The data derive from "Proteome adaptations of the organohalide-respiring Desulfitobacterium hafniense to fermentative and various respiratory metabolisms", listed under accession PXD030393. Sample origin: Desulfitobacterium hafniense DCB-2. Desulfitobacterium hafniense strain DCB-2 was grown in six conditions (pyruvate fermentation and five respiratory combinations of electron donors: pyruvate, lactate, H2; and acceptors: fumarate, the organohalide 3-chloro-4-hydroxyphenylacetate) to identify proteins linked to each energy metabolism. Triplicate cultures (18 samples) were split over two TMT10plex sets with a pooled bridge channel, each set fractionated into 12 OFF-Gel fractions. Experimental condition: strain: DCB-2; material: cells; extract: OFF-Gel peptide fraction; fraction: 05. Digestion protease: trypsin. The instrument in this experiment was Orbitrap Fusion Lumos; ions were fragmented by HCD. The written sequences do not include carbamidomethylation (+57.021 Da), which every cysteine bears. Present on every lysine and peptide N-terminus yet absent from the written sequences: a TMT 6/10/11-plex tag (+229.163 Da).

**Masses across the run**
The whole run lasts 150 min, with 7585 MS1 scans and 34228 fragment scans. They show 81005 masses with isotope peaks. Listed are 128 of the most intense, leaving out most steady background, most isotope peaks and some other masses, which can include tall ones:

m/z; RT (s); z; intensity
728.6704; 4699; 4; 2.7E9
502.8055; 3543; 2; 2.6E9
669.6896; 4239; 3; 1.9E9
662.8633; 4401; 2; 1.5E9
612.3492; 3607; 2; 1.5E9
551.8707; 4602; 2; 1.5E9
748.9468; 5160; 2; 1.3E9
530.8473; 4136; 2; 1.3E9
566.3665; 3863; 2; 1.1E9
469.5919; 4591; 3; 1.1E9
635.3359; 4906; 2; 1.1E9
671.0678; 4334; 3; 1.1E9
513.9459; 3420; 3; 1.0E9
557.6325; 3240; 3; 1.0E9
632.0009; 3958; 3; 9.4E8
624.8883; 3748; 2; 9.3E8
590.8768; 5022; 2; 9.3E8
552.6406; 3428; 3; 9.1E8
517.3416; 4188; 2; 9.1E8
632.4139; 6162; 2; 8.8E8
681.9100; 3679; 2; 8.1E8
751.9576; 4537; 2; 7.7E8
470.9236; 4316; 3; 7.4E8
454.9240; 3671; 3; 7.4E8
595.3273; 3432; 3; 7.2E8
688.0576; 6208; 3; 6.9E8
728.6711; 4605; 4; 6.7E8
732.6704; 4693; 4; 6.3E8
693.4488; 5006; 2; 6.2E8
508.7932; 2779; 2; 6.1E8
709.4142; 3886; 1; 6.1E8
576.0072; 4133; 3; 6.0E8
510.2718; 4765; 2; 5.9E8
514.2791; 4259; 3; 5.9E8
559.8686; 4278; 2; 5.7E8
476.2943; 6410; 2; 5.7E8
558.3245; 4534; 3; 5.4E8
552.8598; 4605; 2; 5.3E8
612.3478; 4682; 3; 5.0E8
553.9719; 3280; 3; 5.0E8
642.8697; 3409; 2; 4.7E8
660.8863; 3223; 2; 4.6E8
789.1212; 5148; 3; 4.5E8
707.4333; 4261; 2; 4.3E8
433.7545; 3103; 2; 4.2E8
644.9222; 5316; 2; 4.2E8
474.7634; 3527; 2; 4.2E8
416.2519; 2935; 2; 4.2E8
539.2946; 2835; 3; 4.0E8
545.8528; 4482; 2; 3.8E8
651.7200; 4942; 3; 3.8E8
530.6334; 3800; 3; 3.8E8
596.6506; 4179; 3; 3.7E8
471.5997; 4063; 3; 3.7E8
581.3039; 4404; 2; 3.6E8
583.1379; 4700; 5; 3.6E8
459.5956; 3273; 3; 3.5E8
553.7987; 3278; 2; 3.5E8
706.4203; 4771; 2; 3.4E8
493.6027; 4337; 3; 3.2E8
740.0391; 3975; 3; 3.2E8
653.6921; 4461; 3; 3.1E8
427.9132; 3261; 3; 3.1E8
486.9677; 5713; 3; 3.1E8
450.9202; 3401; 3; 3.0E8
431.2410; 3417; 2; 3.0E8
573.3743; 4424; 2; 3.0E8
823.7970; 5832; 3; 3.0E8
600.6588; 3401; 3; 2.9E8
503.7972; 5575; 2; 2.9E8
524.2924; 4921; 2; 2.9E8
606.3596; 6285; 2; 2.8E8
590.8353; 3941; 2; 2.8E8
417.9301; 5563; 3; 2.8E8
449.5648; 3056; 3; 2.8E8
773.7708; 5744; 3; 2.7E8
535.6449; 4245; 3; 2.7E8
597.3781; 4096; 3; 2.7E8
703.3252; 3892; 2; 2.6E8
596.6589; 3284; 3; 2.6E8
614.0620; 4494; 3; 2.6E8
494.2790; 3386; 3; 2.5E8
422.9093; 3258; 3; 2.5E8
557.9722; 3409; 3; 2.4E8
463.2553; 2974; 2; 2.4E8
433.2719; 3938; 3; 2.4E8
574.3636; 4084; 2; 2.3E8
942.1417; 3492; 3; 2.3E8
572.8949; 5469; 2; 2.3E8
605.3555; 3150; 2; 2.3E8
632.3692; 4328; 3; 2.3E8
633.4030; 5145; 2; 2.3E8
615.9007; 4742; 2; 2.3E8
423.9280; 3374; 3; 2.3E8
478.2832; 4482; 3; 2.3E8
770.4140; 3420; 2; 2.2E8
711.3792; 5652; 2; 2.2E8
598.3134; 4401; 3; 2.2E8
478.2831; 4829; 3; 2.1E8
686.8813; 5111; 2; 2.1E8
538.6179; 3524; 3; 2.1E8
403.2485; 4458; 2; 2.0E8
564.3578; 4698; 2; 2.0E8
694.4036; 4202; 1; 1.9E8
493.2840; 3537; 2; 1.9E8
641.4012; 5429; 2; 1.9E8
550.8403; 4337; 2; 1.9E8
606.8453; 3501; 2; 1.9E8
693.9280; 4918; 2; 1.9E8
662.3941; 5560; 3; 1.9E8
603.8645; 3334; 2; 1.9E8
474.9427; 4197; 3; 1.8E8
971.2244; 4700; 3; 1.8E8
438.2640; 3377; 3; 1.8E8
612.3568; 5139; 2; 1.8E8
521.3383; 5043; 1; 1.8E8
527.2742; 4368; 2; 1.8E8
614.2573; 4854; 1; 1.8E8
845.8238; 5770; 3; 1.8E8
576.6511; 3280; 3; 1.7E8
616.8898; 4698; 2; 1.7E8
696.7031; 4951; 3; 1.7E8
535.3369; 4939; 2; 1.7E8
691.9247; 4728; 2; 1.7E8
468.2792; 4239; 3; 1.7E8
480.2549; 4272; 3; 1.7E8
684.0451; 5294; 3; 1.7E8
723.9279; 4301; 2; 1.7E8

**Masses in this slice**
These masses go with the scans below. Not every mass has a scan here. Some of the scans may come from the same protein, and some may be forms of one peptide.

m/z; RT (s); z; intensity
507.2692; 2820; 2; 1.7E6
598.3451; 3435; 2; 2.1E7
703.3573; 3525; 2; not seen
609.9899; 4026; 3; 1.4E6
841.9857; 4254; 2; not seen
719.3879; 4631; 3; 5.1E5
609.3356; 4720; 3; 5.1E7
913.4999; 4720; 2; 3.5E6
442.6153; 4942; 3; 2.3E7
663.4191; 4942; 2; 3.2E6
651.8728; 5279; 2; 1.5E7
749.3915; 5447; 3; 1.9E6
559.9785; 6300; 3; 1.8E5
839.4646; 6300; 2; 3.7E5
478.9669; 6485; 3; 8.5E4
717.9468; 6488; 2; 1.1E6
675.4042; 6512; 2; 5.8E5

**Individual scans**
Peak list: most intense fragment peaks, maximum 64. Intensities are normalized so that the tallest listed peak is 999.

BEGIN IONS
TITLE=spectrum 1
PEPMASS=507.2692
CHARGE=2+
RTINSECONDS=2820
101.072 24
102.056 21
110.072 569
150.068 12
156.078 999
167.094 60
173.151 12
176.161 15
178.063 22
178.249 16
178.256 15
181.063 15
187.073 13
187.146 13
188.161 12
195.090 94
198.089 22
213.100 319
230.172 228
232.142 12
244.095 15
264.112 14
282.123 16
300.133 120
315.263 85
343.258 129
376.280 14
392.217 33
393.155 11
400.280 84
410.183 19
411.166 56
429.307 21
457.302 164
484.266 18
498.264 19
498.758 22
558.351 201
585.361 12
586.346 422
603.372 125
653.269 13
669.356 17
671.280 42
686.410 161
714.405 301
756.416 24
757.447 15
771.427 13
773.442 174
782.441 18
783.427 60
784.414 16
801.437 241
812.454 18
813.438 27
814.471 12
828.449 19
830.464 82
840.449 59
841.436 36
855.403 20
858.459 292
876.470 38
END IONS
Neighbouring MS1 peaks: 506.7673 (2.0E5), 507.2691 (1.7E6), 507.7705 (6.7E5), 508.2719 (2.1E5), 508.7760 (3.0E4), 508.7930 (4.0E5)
Candidate: LGGEQSGH, high, 99%
From: Phosphoglucosamine mutase (glmM, Q24NW7)
Marked peaks: 101.072 is immonium Q, 102.056 is immonium E, 110.072 is immonium H, 156.078 is y1, 187.073 is internal GE, 195.090 is y2-H2O, 213.100 is y2, 230.172 is intact tag, 244.095 is internal GGE, 282.123 is y3-H2O, 300.133 is y3, 315.263 is a1, 343.258 is b1, 400.280 is b2, 410.183 is y4-H2O, 411.166 is y4-NH3, 429.307 is a3, 457.302 is b3, 498.264 is precursor-H2O 2+, 498.758 is precursor-NH3 2+, 558.351 is a4, 586.346 is b4, 653.269 is y7-H2O, 671.280 is y7, 686.410 is a5, 714.405 is b5, 773.442 is a6, 783.427 is b6-H2O, 784.414 is b6-NH3, 801.437 is b6, 830.464 is a7, 840.449 is b7-H2O, 841.436 is b7-NH3, 858.459 is b7

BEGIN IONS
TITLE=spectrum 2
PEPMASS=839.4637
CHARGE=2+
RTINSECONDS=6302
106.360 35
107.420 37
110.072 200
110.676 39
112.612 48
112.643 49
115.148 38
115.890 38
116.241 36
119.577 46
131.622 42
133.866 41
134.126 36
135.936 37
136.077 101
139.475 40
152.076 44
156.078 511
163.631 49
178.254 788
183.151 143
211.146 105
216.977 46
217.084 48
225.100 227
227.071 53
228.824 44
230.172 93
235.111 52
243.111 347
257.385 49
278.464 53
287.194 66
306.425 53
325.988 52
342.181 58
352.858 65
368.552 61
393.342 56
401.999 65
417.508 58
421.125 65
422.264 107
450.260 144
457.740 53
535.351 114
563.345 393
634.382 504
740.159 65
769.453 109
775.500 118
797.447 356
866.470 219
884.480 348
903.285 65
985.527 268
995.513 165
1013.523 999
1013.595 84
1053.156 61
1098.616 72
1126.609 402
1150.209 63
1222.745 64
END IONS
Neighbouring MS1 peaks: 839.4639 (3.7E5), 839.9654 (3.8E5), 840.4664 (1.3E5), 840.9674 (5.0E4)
Candidate: GYLAYSELPLVSH, high, 99%
From: Glyceraldehyde-3-phosphate dehydrogenase (Dhaf_2756, B8FWG9)
Marked peaks: 110.072 is immonium H, 136.077 is immonium Y, 156.078 is y1, 183.151 is internal LP-CO, 211.146 is internal LP, 217.084 is internal SE, 225.100 is y2-H2O, 230.172 is intact tag, 235.111 is internal AY, 243.111 is y2, 287.194 is b1, 342.181 is y3, 422.264 is a2, 450.260 is b2, 535.351 is a3, 563.345 is b3, 634.382 is b4, 769.453 is a5, 797.447 is b5, 866.470 is b6-H2O, 884.480 is b6, 985.527 is a7, 995.513 is b7-H2O, 1013.523 is b7, 1098.616 is a8, 1126.609 is b8

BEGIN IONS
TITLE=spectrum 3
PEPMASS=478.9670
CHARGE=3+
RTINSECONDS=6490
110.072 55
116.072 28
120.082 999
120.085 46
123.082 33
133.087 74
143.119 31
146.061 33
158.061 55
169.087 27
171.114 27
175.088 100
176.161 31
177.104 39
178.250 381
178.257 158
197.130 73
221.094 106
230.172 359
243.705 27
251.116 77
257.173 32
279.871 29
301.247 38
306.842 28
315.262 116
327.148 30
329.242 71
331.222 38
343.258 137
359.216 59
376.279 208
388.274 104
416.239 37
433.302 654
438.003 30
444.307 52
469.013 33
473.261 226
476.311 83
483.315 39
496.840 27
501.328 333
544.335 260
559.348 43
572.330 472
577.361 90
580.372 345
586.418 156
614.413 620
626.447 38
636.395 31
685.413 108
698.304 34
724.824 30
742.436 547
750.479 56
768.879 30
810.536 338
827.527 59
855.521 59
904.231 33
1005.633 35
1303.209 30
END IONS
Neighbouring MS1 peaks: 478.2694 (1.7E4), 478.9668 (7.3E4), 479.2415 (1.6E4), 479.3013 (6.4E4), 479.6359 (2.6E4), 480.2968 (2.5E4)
Candidate: EGGVLGLFGK, high, 99%
From: Flagellar biosynthesis protein FlhF (Dhaf_4133, B8FTQ0)
Marked peaks: 120.082 is immonium F, 143.119 is internal LG-CO, 171.114 is internal LG, 230.172 is intact tag, 331.222 is a1, 359.216 is b1, 376.279 is y1, 416.239 is b2, 433.302 is y2, 473.261 is b3, 544.335 is a4, 572.330 is b4, 580.372 is y3, 685.413 is b5, 742.436 is b6, 750.479 is y5, 827.527 is a7, 855.521 is b7

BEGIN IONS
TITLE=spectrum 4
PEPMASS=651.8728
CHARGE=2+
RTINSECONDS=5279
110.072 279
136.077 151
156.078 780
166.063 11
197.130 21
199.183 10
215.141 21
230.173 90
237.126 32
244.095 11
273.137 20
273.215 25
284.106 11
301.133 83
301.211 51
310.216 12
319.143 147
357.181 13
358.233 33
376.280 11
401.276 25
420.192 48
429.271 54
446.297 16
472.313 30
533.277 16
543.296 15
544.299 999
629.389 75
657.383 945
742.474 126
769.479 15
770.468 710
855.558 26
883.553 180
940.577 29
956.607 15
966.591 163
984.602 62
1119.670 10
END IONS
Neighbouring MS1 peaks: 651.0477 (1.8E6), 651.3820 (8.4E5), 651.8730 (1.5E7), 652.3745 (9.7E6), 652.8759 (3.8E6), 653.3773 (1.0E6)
Candidate: QADLISDRR, low, 45%
From: Transcriptional regulator, ArsR family (Dhaf_4510, B8FWL3), if the peptide is right
Marked peaks: 230.173 is intact tag, 358.233 is b1, 401.276 is a2, 429.271 is b2, 544.299 is b3, 629.389 is a4, 657.383 is b4, 742.474 is a5, 770.468 is b5

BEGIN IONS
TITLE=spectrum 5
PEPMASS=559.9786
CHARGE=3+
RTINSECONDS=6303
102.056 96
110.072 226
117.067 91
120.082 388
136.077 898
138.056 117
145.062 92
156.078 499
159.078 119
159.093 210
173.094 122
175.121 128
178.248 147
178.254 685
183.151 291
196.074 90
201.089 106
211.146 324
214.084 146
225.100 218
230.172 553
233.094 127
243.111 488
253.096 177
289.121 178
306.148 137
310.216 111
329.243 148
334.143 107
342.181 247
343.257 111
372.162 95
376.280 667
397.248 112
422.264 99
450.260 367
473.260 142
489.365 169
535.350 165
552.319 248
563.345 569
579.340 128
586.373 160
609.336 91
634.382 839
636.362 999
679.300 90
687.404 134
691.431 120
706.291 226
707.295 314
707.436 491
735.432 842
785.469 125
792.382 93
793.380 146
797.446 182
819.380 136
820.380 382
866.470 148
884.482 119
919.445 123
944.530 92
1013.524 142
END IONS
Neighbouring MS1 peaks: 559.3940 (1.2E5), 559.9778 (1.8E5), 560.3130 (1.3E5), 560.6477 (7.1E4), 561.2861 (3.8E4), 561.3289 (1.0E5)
The same neutral mass as scan 2, at another charge and at about the same time. The peaks in common include scan 2's b3, b4, b5, b6, b7, y1, y2 and y3.
Candidate: GYLAYSELPLVSH, high, 99%
From: Glyceraldehyde-3-phosphate dehydrogenase (Dhaf_2756, B8FWG9)
Marked peaks: 102.056 is immonium E, 110.072 is immonium H, 136.077 is immonium Y, 156.078 is y1, 225.100 is y2-H2O, 230.172 is intact tag, 243.111 is y2, 310.216 is internal PLV, 342.181 is y3, 397.248 is internal PLVS, 422.264 is a2, 450.260 is b2, 535.350 is a3, 552.319 is y5, 563.345 is b3, 634.382 is b4, 797.446 is b5, 866.470 is b6-H2O, 884.482 is b6, 1013.524 is b7

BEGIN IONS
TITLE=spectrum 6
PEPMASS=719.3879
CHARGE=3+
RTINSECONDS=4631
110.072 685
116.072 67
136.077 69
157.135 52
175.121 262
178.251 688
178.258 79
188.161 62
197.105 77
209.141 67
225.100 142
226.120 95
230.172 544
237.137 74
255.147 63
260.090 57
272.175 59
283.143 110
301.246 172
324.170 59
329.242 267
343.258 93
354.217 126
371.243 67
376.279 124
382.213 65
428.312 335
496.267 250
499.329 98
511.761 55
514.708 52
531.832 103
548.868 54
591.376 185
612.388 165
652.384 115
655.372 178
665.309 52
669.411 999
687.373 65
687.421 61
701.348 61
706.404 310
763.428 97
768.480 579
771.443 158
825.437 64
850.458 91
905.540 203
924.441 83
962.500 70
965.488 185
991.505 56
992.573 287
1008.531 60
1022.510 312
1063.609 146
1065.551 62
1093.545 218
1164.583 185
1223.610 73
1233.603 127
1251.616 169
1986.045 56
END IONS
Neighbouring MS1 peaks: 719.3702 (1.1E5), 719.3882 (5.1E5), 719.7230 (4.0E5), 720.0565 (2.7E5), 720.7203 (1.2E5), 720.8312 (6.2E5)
Candidate: VVYDGSN[Deamidated]GAASHVGPQVLR, high, 99%
From: Phosphoglucosamine mutase (glmM, Q24NW7)
Marked peaks: 110.072 is immonium H, 136.077 is immonium Y, 175.121 is y1, 197.105 is internal SH-CO, 209.141 is internal HV-CO, 225.100 is internal SH, 226.120 is internal PQ, 230.172 is intact tag, 237.137 is internal HV, 260.090 is internal DGS, 283.143 is internal GPQ, 301.246 is a1, 324.170 is internal SHV, 329.242 is b1, 382.213 is internal VGPQ, 428.312 is b2, 591.376 is b3, 612.388 is y5, 652.384 is y6-NH3, 669.411 is y6, 706.404 is b4, 763.428 is b5, 768.480 is y7, 850.458 is b6, 905.540 is y8, 965.488 is b7, 992.573 is y9, 1022.510 is b8, 1063.609 is y10, 1065.551 is a9, 1093.545 is b9, 1164.583 is b10, 1233.603 is b11-H2O, 1251.616 is b11

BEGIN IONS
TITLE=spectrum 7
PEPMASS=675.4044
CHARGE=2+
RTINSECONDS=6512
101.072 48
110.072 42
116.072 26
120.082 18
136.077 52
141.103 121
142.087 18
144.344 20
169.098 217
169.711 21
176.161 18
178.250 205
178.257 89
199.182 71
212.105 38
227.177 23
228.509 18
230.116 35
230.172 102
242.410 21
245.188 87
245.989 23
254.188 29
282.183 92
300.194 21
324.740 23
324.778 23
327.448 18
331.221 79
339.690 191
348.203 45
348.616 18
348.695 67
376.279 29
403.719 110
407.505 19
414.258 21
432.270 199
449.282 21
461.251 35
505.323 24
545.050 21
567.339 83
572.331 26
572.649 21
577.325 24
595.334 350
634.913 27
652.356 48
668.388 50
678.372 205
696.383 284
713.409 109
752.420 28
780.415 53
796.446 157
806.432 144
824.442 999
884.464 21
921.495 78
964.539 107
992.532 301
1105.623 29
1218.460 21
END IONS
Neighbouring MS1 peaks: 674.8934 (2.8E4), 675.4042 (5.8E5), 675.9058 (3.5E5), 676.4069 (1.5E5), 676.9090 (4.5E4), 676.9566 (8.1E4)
Candidate: TTYTQPAILL, high, 99%
From: Malonyl CoA-acyl carrier protein transacylase (Dhaf_3818, B8FRS4)
Marked peaks: 101.072 is immonium Q, 136.077 is immonium Y, 141.103 is internal PA-CO, 169.098 is internal PA, 212.105 is internal TQ-H2O, 227.177 is y2-H2O, 230.116 is internal TQ, 230.172 is intact tag, 245.188 is y2, 282.183 is internal PAI, 331.221 is b1, 414.258 is b2-H2O, 432.270 is b2, 567.339 is a3, 577.325 is b3-H2O, 595.334 is b3, 668.388 is a4, 678.372 is b4-H2O, 696.383 is b4, 796.446 is a5, 806.432 is b5-H2O, 824.442 is b5, 921.495 is b6, 964.539 is a7, 992.532 is b7, 1105.623 is b8

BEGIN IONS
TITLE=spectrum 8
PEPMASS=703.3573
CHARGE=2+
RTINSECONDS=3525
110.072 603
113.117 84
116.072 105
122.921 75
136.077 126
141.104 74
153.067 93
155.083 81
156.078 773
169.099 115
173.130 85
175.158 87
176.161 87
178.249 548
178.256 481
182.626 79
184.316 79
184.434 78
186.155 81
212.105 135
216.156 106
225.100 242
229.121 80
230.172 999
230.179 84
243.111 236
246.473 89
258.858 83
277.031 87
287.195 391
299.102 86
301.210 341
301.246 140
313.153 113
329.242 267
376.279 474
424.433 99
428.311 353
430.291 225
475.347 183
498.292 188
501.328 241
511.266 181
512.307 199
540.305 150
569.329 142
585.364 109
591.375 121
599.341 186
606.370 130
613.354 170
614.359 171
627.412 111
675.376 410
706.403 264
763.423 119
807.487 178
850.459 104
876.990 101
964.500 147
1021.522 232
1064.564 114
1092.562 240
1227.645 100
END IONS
Against scan 6, this peptide measures about 750.44 Da lighter. The peaks in common include that scan's b1, b2, b3, b4, b5 and b6.
Candidate: VVYDGSNGAASH, high, 99%
From: Phosphoglucosamine mutase (glmM, Q24NW7)
Marked peaks: 110.072 is immonium H, 136.077 is immonium Y, 156.078 is y1, 225.100 is y2-H2O, 230.172 is intact tag, 243.111 is y2, 301.246 is a1, 329.242 is b1, 428.311 is b2, 591.375 is b3, 706.403 is b4, 763.423 is b5, 850.459 is b6, 964.500 is b7, 1021.522 is b8, 1064.564 is a9, 1092.562 is b9

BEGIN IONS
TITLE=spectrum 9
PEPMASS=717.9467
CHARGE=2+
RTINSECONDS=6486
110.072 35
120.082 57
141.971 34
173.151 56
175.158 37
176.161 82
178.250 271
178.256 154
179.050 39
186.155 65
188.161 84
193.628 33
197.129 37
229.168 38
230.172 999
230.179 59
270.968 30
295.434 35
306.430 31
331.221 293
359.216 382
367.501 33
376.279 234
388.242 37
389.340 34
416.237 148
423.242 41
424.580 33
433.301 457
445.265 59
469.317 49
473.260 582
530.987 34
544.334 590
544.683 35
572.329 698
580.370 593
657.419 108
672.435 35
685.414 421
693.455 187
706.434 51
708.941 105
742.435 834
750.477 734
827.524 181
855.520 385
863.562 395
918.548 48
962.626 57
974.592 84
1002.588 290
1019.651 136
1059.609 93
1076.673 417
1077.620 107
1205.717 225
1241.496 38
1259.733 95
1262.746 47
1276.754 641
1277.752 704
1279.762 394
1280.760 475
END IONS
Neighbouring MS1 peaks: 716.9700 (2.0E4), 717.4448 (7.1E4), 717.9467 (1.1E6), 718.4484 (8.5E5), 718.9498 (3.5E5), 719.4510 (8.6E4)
Same neutral mass as scan 3, in a different charge state and at about the same time. Recurring here: that scan's b4, b5, b6, b7, y1, y2, y3 and y5.
Candidate: EGGVLGLFGK, high, 99%
From: Flagellar biosynthesis protein FlhF (Dhaf_4133, B8FTQ0)
Marked peaks: 120.082 is immonium F, 230.172 is intact tag, 331.221 is a1, 359.216 is b1, 376.279 is y1, 388.242 is a2, 416.237 is b2, 433.301 is y2, 445.265 is a3, 473.260 is b3, 544.334 is a4, 572.329 is b4, 580.370 is y3, 657.419 is a5, 685.414 is b5, 693.455 is y4, 708.941 is precursor-H2O 2+, 742.435 is b6, 750.477 is y5, 827.524 is a7, 855.520 is b7, 863.562 is y6, 962.626 is y7, 974.592 is a8, 1002.588 is b8, 1019.651 is y8, 1059.609 is b9, 1076.673 is y9

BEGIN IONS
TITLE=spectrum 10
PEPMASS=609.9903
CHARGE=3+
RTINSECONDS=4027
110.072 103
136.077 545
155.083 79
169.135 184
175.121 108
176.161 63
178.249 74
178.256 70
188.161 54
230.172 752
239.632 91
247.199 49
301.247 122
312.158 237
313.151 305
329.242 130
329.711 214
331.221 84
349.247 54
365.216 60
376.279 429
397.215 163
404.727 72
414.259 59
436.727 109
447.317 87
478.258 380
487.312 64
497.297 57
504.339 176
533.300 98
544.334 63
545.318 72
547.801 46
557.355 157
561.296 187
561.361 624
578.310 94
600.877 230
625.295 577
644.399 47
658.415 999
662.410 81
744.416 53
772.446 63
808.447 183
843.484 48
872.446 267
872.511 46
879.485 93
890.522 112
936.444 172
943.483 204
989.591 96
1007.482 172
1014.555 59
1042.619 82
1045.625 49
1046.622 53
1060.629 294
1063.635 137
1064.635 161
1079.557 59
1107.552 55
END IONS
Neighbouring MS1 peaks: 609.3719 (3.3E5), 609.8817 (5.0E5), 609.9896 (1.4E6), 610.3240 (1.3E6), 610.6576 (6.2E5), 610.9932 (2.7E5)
Candidate: TM[Oxidation]M[Oxidation]PVDAYPGQK, high, 99%
From: Flagellar protein FlaG protein (Dhaf_4161, B8FTS7)
Marked peaks: 136.077 is immonium Y, 155.083 is internal PG, 230.172 is intact tag, 312.158 is internal PVD, 329.711 is y4 2+, 331.221 is b1, 376.279 is y1, 414.259 is b2-CH4SO, 478.258 is b2, 487.312 is y2-NH3, 504.339 is y2, 544.334 is y3-NH3, 561.296 is b3-CH4SO, 561.361 is y3, 625.295 is b3, 658.415 is y4, 872.446 is b6-CH4SO, 936.444 is b6, 943.483 is b7-CH4SO, 1007.482 is b7

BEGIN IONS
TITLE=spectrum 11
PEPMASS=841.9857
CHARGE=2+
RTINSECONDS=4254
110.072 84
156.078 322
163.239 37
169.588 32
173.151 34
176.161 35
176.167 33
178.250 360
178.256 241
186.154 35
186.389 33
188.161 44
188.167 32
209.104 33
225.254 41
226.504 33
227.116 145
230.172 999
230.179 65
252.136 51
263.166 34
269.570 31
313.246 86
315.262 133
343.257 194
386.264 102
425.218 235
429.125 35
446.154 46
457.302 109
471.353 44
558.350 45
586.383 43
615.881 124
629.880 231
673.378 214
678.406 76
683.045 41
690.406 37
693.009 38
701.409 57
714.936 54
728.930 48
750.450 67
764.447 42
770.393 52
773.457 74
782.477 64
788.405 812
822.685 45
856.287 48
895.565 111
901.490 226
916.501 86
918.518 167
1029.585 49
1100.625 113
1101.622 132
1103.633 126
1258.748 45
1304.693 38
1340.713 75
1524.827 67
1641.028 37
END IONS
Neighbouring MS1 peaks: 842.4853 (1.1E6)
Candidate: LNTDDIKPTAH, high, 99%
From: Aspartyl/glutamyl-tRNA(Asn/Gln) amidotransferase subunit C (gatC, B8FP45)
Marked peaks: 110.072 is immonium H, 156.078 is y1, 209.104 is y2-H2O, 227.116 is y2, 230.172 is intact tag, 315.262 is a1, 343.257 is b1, 425.218 is y4, 446.154 is internal NTDD, 457.302 is b2, 471.353 is internal IK, 558.350 is b3, 586.383 is internal DIK, 629.880 is b7 2+, 673.378 is b4, 678.406 is b8 2+, 701.409 is internal DDIK, 728.930 is b9 2+, 764.447 is b10 2+, 770.393 is b5-H2O, 782.477 is y5, 788.405 is b5, 895.565 is y6, 901.490 is b6, 1258.748 is b7, 1340.713 is y10

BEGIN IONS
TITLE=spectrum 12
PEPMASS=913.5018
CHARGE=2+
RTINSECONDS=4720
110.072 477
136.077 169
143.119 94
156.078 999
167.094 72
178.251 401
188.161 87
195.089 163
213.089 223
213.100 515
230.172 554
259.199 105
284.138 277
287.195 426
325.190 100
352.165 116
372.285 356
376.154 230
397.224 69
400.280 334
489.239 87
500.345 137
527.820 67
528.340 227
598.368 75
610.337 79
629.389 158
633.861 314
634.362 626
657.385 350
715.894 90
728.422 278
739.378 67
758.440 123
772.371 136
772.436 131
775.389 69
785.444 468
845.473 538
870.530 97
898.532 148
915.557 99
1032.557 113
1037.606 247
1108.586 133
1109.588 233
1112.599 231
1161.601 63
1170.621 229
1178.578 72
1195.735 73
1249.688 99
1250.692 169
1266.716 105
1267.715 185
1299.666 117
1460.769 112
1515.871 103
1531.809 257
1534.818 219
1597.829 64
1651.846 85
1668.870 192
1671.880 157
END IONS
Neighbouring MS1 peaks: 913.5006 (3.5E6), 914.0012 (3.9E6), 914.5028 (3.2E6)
Candidate: GLQEAGIRPDYLAGH, high, 99%
From: Malonyl CoA-acyl carrier protein transacylase (Dhaf_3818, B8FRS4)
Marked peaks: 110.072 is immonium H, 136.077 is immonium Y, 156.078 is y1, 195.089 is y2-H2O, 213.089 is internal PD, 213.100 is y2, 230.172 is intact tag, 259.199 is a1, 284.138 is y3, 287.195 is b1, 372.285 is a2, 376.154 is internal PDY, 397.224 is y4, 400.280 is b2, 489.239 is internal PDYL, 500.345 is a3, 527.820 is b8 2+, 528.340 is b3, 629.389 is a4, 633.861 is b10 2+, 657.385 is b4, 728.422 is b5, 772.371 is y7, 785.444 is b6, 870.530 is a7, 898.532 is b7, 1037.606 is b8-NH3, 1249.688 is b10-NH3, 1266.716 is b10

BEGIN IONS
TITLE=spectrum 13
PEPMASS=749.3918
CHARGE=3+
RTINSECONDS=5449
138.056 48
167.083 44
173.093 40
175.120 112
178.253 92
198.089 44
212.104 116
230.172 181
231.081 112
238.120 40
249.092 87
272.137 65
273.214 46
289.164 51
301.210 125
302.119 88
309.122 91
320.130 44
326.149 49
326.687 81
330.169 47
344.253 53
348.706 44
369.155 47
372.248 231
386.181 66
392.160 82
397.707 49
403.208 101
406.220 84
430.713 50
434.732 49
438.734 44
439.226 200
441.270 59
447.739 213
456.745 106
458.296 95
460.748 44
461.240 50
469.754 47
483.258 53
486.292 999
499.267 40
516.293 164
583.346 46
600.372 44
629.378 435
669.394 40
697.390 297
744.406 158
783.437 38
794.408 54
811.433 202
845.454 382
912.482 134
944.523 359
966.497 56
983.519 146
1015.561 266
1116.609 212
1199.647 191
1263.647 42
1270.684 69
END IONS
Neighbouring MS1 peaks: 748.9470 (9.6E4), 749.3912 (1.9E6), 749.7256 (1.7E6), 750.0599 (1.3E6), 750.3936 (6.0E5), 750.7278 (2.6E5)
Candidate: AANPNNTAM[Oxidation]TAVTDILNNR, high, 99%
From: Swt1-like HEPN domain-containing protein (Dhaf_0639, B8FV58)
Marked peaks: 173.093 is internal TA, 175.120 is y1, 212.104 is internal NP, 230.172 is intact tag, 231.081 is internal M[Oxidation]T-H2O, 249.092 is internal M[Oxidation]T, 272.137 is y2-NH3, 273.214 is a1, 289.164 is y2, 301.210 is b1, 302.119 is internal TAM[Oxidation]-H2O, 320.130 is internal TAM[Oxidation], 326.149 is internal NPN, 330.169 is internal TDI, 344.253 is a2, 372.248 is b2, 386.181 is y3-NH3, 403.208 is y3, 458.296 is a3, 486.292 is b3, 499.267 is y4-NH3, 516.293 is y4, 583.346 is b4, 629.378 is y5, 669.394 is a5, 697.390 is b5, 744.406 is y6, 783.437 is a6, 794.408 is b6-NH3, 811.433 is b6, 845.454 is y7, 912.482 is b7, 944.523 is y8, 966.497 is b8-NH3, 983.519 is b8, 1015.561 is y9, 1116.609 is y10, 1199.647 is y11-CH4SO, 1263.647 is y11, 1270.684 is y12-CH4SO

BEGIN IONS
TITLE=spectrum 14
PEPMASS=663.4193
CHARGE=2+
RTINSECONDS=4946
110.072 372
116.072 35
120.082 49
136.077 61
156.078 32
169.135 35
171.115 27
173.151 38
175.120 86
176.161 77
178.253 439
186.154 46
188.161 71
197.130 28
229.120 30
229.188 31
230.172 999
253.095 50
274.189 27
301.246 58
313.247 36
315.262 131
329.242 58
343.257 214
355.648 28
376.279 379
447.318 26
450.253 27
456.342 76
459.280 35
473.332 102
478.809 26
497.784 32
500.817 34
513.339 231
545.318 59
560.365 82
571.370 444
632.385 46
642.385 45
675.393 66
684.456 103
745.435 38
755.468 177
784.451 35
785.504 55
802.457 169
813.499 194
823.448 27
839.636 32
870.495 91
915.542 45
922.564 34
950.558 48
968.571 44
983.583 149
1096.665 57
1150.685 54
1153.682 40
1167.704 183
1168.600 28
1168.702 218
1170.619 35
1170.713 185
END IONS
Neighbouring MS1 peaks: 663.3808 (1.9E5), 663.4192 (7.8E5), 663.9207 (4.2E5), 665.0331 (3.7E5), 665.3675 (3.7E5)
Candidate: ILDLEHK, high, 99%
From: Glyceraldehyde-3-phosphate dehydrogenase (Dhaf_2756, B8FWG9)
Marked peaks: 110.072 is immonium H, 230.172 is intact tag, 315.262 is a1, 343.257 is b1, 376.279 is y1, 456.342 is b2, 513.339 is y2, 571.370 is b3, 642.385 is y3, 684.456 is b4, 755.468 is y4, 785.504 is a5, 813.499 is b5, 870.495 is y5, 922.564 is a6, 950.558 is b6, 983.583 is y6

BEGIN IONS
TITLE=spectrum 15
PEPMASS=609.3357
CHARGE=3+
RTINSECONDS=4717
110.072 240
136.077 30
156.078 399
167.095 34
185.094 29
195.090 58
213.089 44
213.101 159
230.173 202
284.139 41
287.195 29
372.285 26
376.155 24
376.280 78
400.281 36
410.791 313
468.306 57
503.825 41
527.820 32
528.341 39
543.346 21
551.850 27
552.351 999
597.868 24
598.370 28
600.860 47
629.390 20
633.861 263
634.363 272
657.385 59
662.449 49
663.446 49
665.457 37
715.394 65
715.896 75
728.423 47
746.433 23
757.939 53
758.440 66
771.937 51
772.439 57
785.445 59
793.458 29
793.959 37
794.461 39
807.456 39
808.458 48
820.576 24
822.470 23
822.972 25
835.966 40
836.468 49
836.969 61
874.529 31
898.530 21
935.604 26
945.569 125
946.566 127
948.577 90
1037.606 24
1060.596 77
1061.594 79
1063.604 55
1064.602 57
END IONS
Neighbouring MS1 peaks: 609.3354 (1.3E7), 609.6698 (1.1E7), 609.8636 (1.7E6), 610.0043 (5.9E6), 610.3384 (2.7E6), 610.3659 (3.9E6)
The same neutral mass as scan 12, in a different charge state and at about the same time. Shared peaks include that scan's b5, b6, b7, b8 2+, b10 2+, y1, y2 and y3.
Candidate: GLQEAGIRPDYLAGH, high, 99%
From: Malonyl CoA-acyl carrier protein transacylase (Dhaf_3818, B8FRS4)
Marked peaks: 110.072 is immonium H, 136.077 is immonium Y, 156.078 is y1, 195.090 is y2-H2O, 213.101 is y2, 230.173 is intact tag, 284.139 is y3, 287.195 is b1, 372.285 is a2, 376.155 is internal PDY, 400.281 is b2, 527.820 is b8 2+, 528.341 is b3, 629.390 is a4, 633.861 is b10 2+, 634.363 is b10 2+ 13C, 657.385 is b4, 715.394 is b11 2+, 715.896 is b11 2+ 13C, 728.423 is b5, 771.937 is b12 2+, 772.439 is b12 2+ 13C, 785.445 is b6, 807.456 is b13 2+, 835.966 is b14 2+, 836.468 is b14 2+ 13C, 836.969 is b14 2+ 13C2, 898.530 is b7, 1037.606 is b8-NH3

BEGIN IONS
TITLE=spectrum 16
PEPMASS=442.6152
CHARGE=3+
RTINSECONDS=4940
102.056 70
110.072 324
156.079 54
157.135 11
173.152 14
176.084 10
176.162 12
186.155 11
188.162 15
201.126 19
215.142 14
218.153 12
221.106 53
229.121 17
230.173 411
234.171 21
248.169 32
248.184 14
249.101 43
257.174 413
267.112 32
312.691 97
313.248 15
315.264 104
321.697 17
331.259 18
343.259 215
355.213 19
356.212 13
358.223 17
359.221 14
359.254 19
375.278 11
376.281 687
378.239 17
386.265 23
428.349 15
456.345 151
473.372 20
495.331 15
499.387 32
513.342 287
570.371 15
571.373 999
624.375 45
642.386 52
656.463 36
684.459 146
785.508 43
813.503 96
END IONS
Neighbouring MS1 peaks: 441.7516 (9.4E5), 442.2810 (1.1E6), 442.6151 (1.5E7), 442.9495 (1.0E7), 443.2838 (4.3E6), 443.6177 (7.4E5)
The same neutral mass as scan 14, in a different charge state and at about the same time. Recurring here: scan 14's b1, b2, b3, b4, b5, y1, y2 and y3.
Candidate: ILDLEHK, high, 99%
From: Glyceraldehyde-3-phosphate dehydrogenase (Dhaf_2756, B8FWG9)
Marked peaks: 102.056 is immonium E, 110.072 is immonium H, 201.126 is internal LD-CO, 229.121 is internal LD, 230.173 is intact tag, 249.101 is internal EH-H2O, 257.174 is y2 2+, 267.112 is internal EH, 312.691 is y3-H2O 2+, 315.264 is a1, 321.697 is y3 2+, 343.259 is b1, 359.254 is y1-NH3, 376.281 is y1, 378.239 is y4 2+, 428.349 is a2, 456.345 is b2, 495.331 is y2-H2O, 513.342 is y2, 571.373 is b3, 624.375 is y3-H2O, 642.386 is y3, 656.463 is a4, 684.459 is b4, 785.508 is a5, 813.503 is b5

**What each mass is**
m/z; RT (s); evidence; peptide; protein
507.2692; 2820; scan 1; LGGEQSGH; glmM
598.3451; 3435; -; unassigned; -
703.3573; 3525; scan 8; VVYDGSNGAASH; glmM
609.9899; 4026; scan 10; TM[Oxidation]M[Oxidation]PVDAYPGQK; Flagellar protein FlaG protein (B8FTS7)
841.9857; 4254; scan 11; LNTDDIKPTAH; gatC
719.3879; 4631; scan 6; VVYDGSN[Deamidated]GAASHVGPQVLR; glmM
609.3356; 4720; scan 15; GLQEAGIRPDYLAGH; Malonyl CoA-acyl carrier protein transacylase (B8FRS4)
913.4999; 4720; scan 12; GLQEAGIRPDYLAGH; Malonyl CoA-acyl carrier protein transacylase (B8FRS4)
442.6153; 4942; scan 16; ILDLEHK; Glyceraldehyde-3-phosphate dehydrogenase (B8FWG9)
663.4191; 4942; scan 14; ILDLEHK; Glyceraldehyde-3-phosphate dehydrogenase (B8FWG9)
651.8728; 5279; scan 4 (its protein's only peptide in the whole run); QADLISDRR (only a guess); Transcriptional regulator, ArsR family (B8FWL3), if the peptide is right (rests on one peptide)
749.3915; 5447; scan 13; AANPNNTAM[Oxidation]TAVTDILNNR; Swt1-like HEPN domain-containing protein (B8FV58)
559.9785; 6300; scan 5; GYLAYSELPLVSH; Glyceraldehyde-3-phosphate dehydrogenase (B8FWG9)
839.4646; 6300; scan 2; GYLAYSELPLVSH; Glyceraldehyde-3-phosphate dehydrogenase (B8FWG9)
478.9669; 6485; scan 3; EGGVLGLFGK; Flagellar biosynthesis protein FlhF (B8FTQ0)
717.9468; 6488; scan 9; EGGVLGLFGK; Flagellar biosynthesis protein FlhF (B8FTQ0)
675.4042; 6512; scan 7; TTYTQPAILL; Malonyl CoA-acyl carrier protein transacylase (B8FRS4)

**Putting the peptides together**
- Scans 1, 6 and 8: 3 peptides of Phosphoglucosamine mutase (glmM, Q24NW7). These scans cover residues 175-193 and 321-328 of its 445 residues.
- Scans 2, 5, 14 and 16: 2 peptides of Glyceraldehyde-3-phosphate dehydrogenase (Dhaf_2756, B8FWG9). These scans cover residues 188-194 and 272-284 of its 336 residues.
- Scans 7, 12 and 15: 2 peptides of Malonyl CoA-acyl carrier protein transacylase (Dhaf_3818, B8FRS4). These scans cover residues 58-67 and 75-89 of its 313 residues.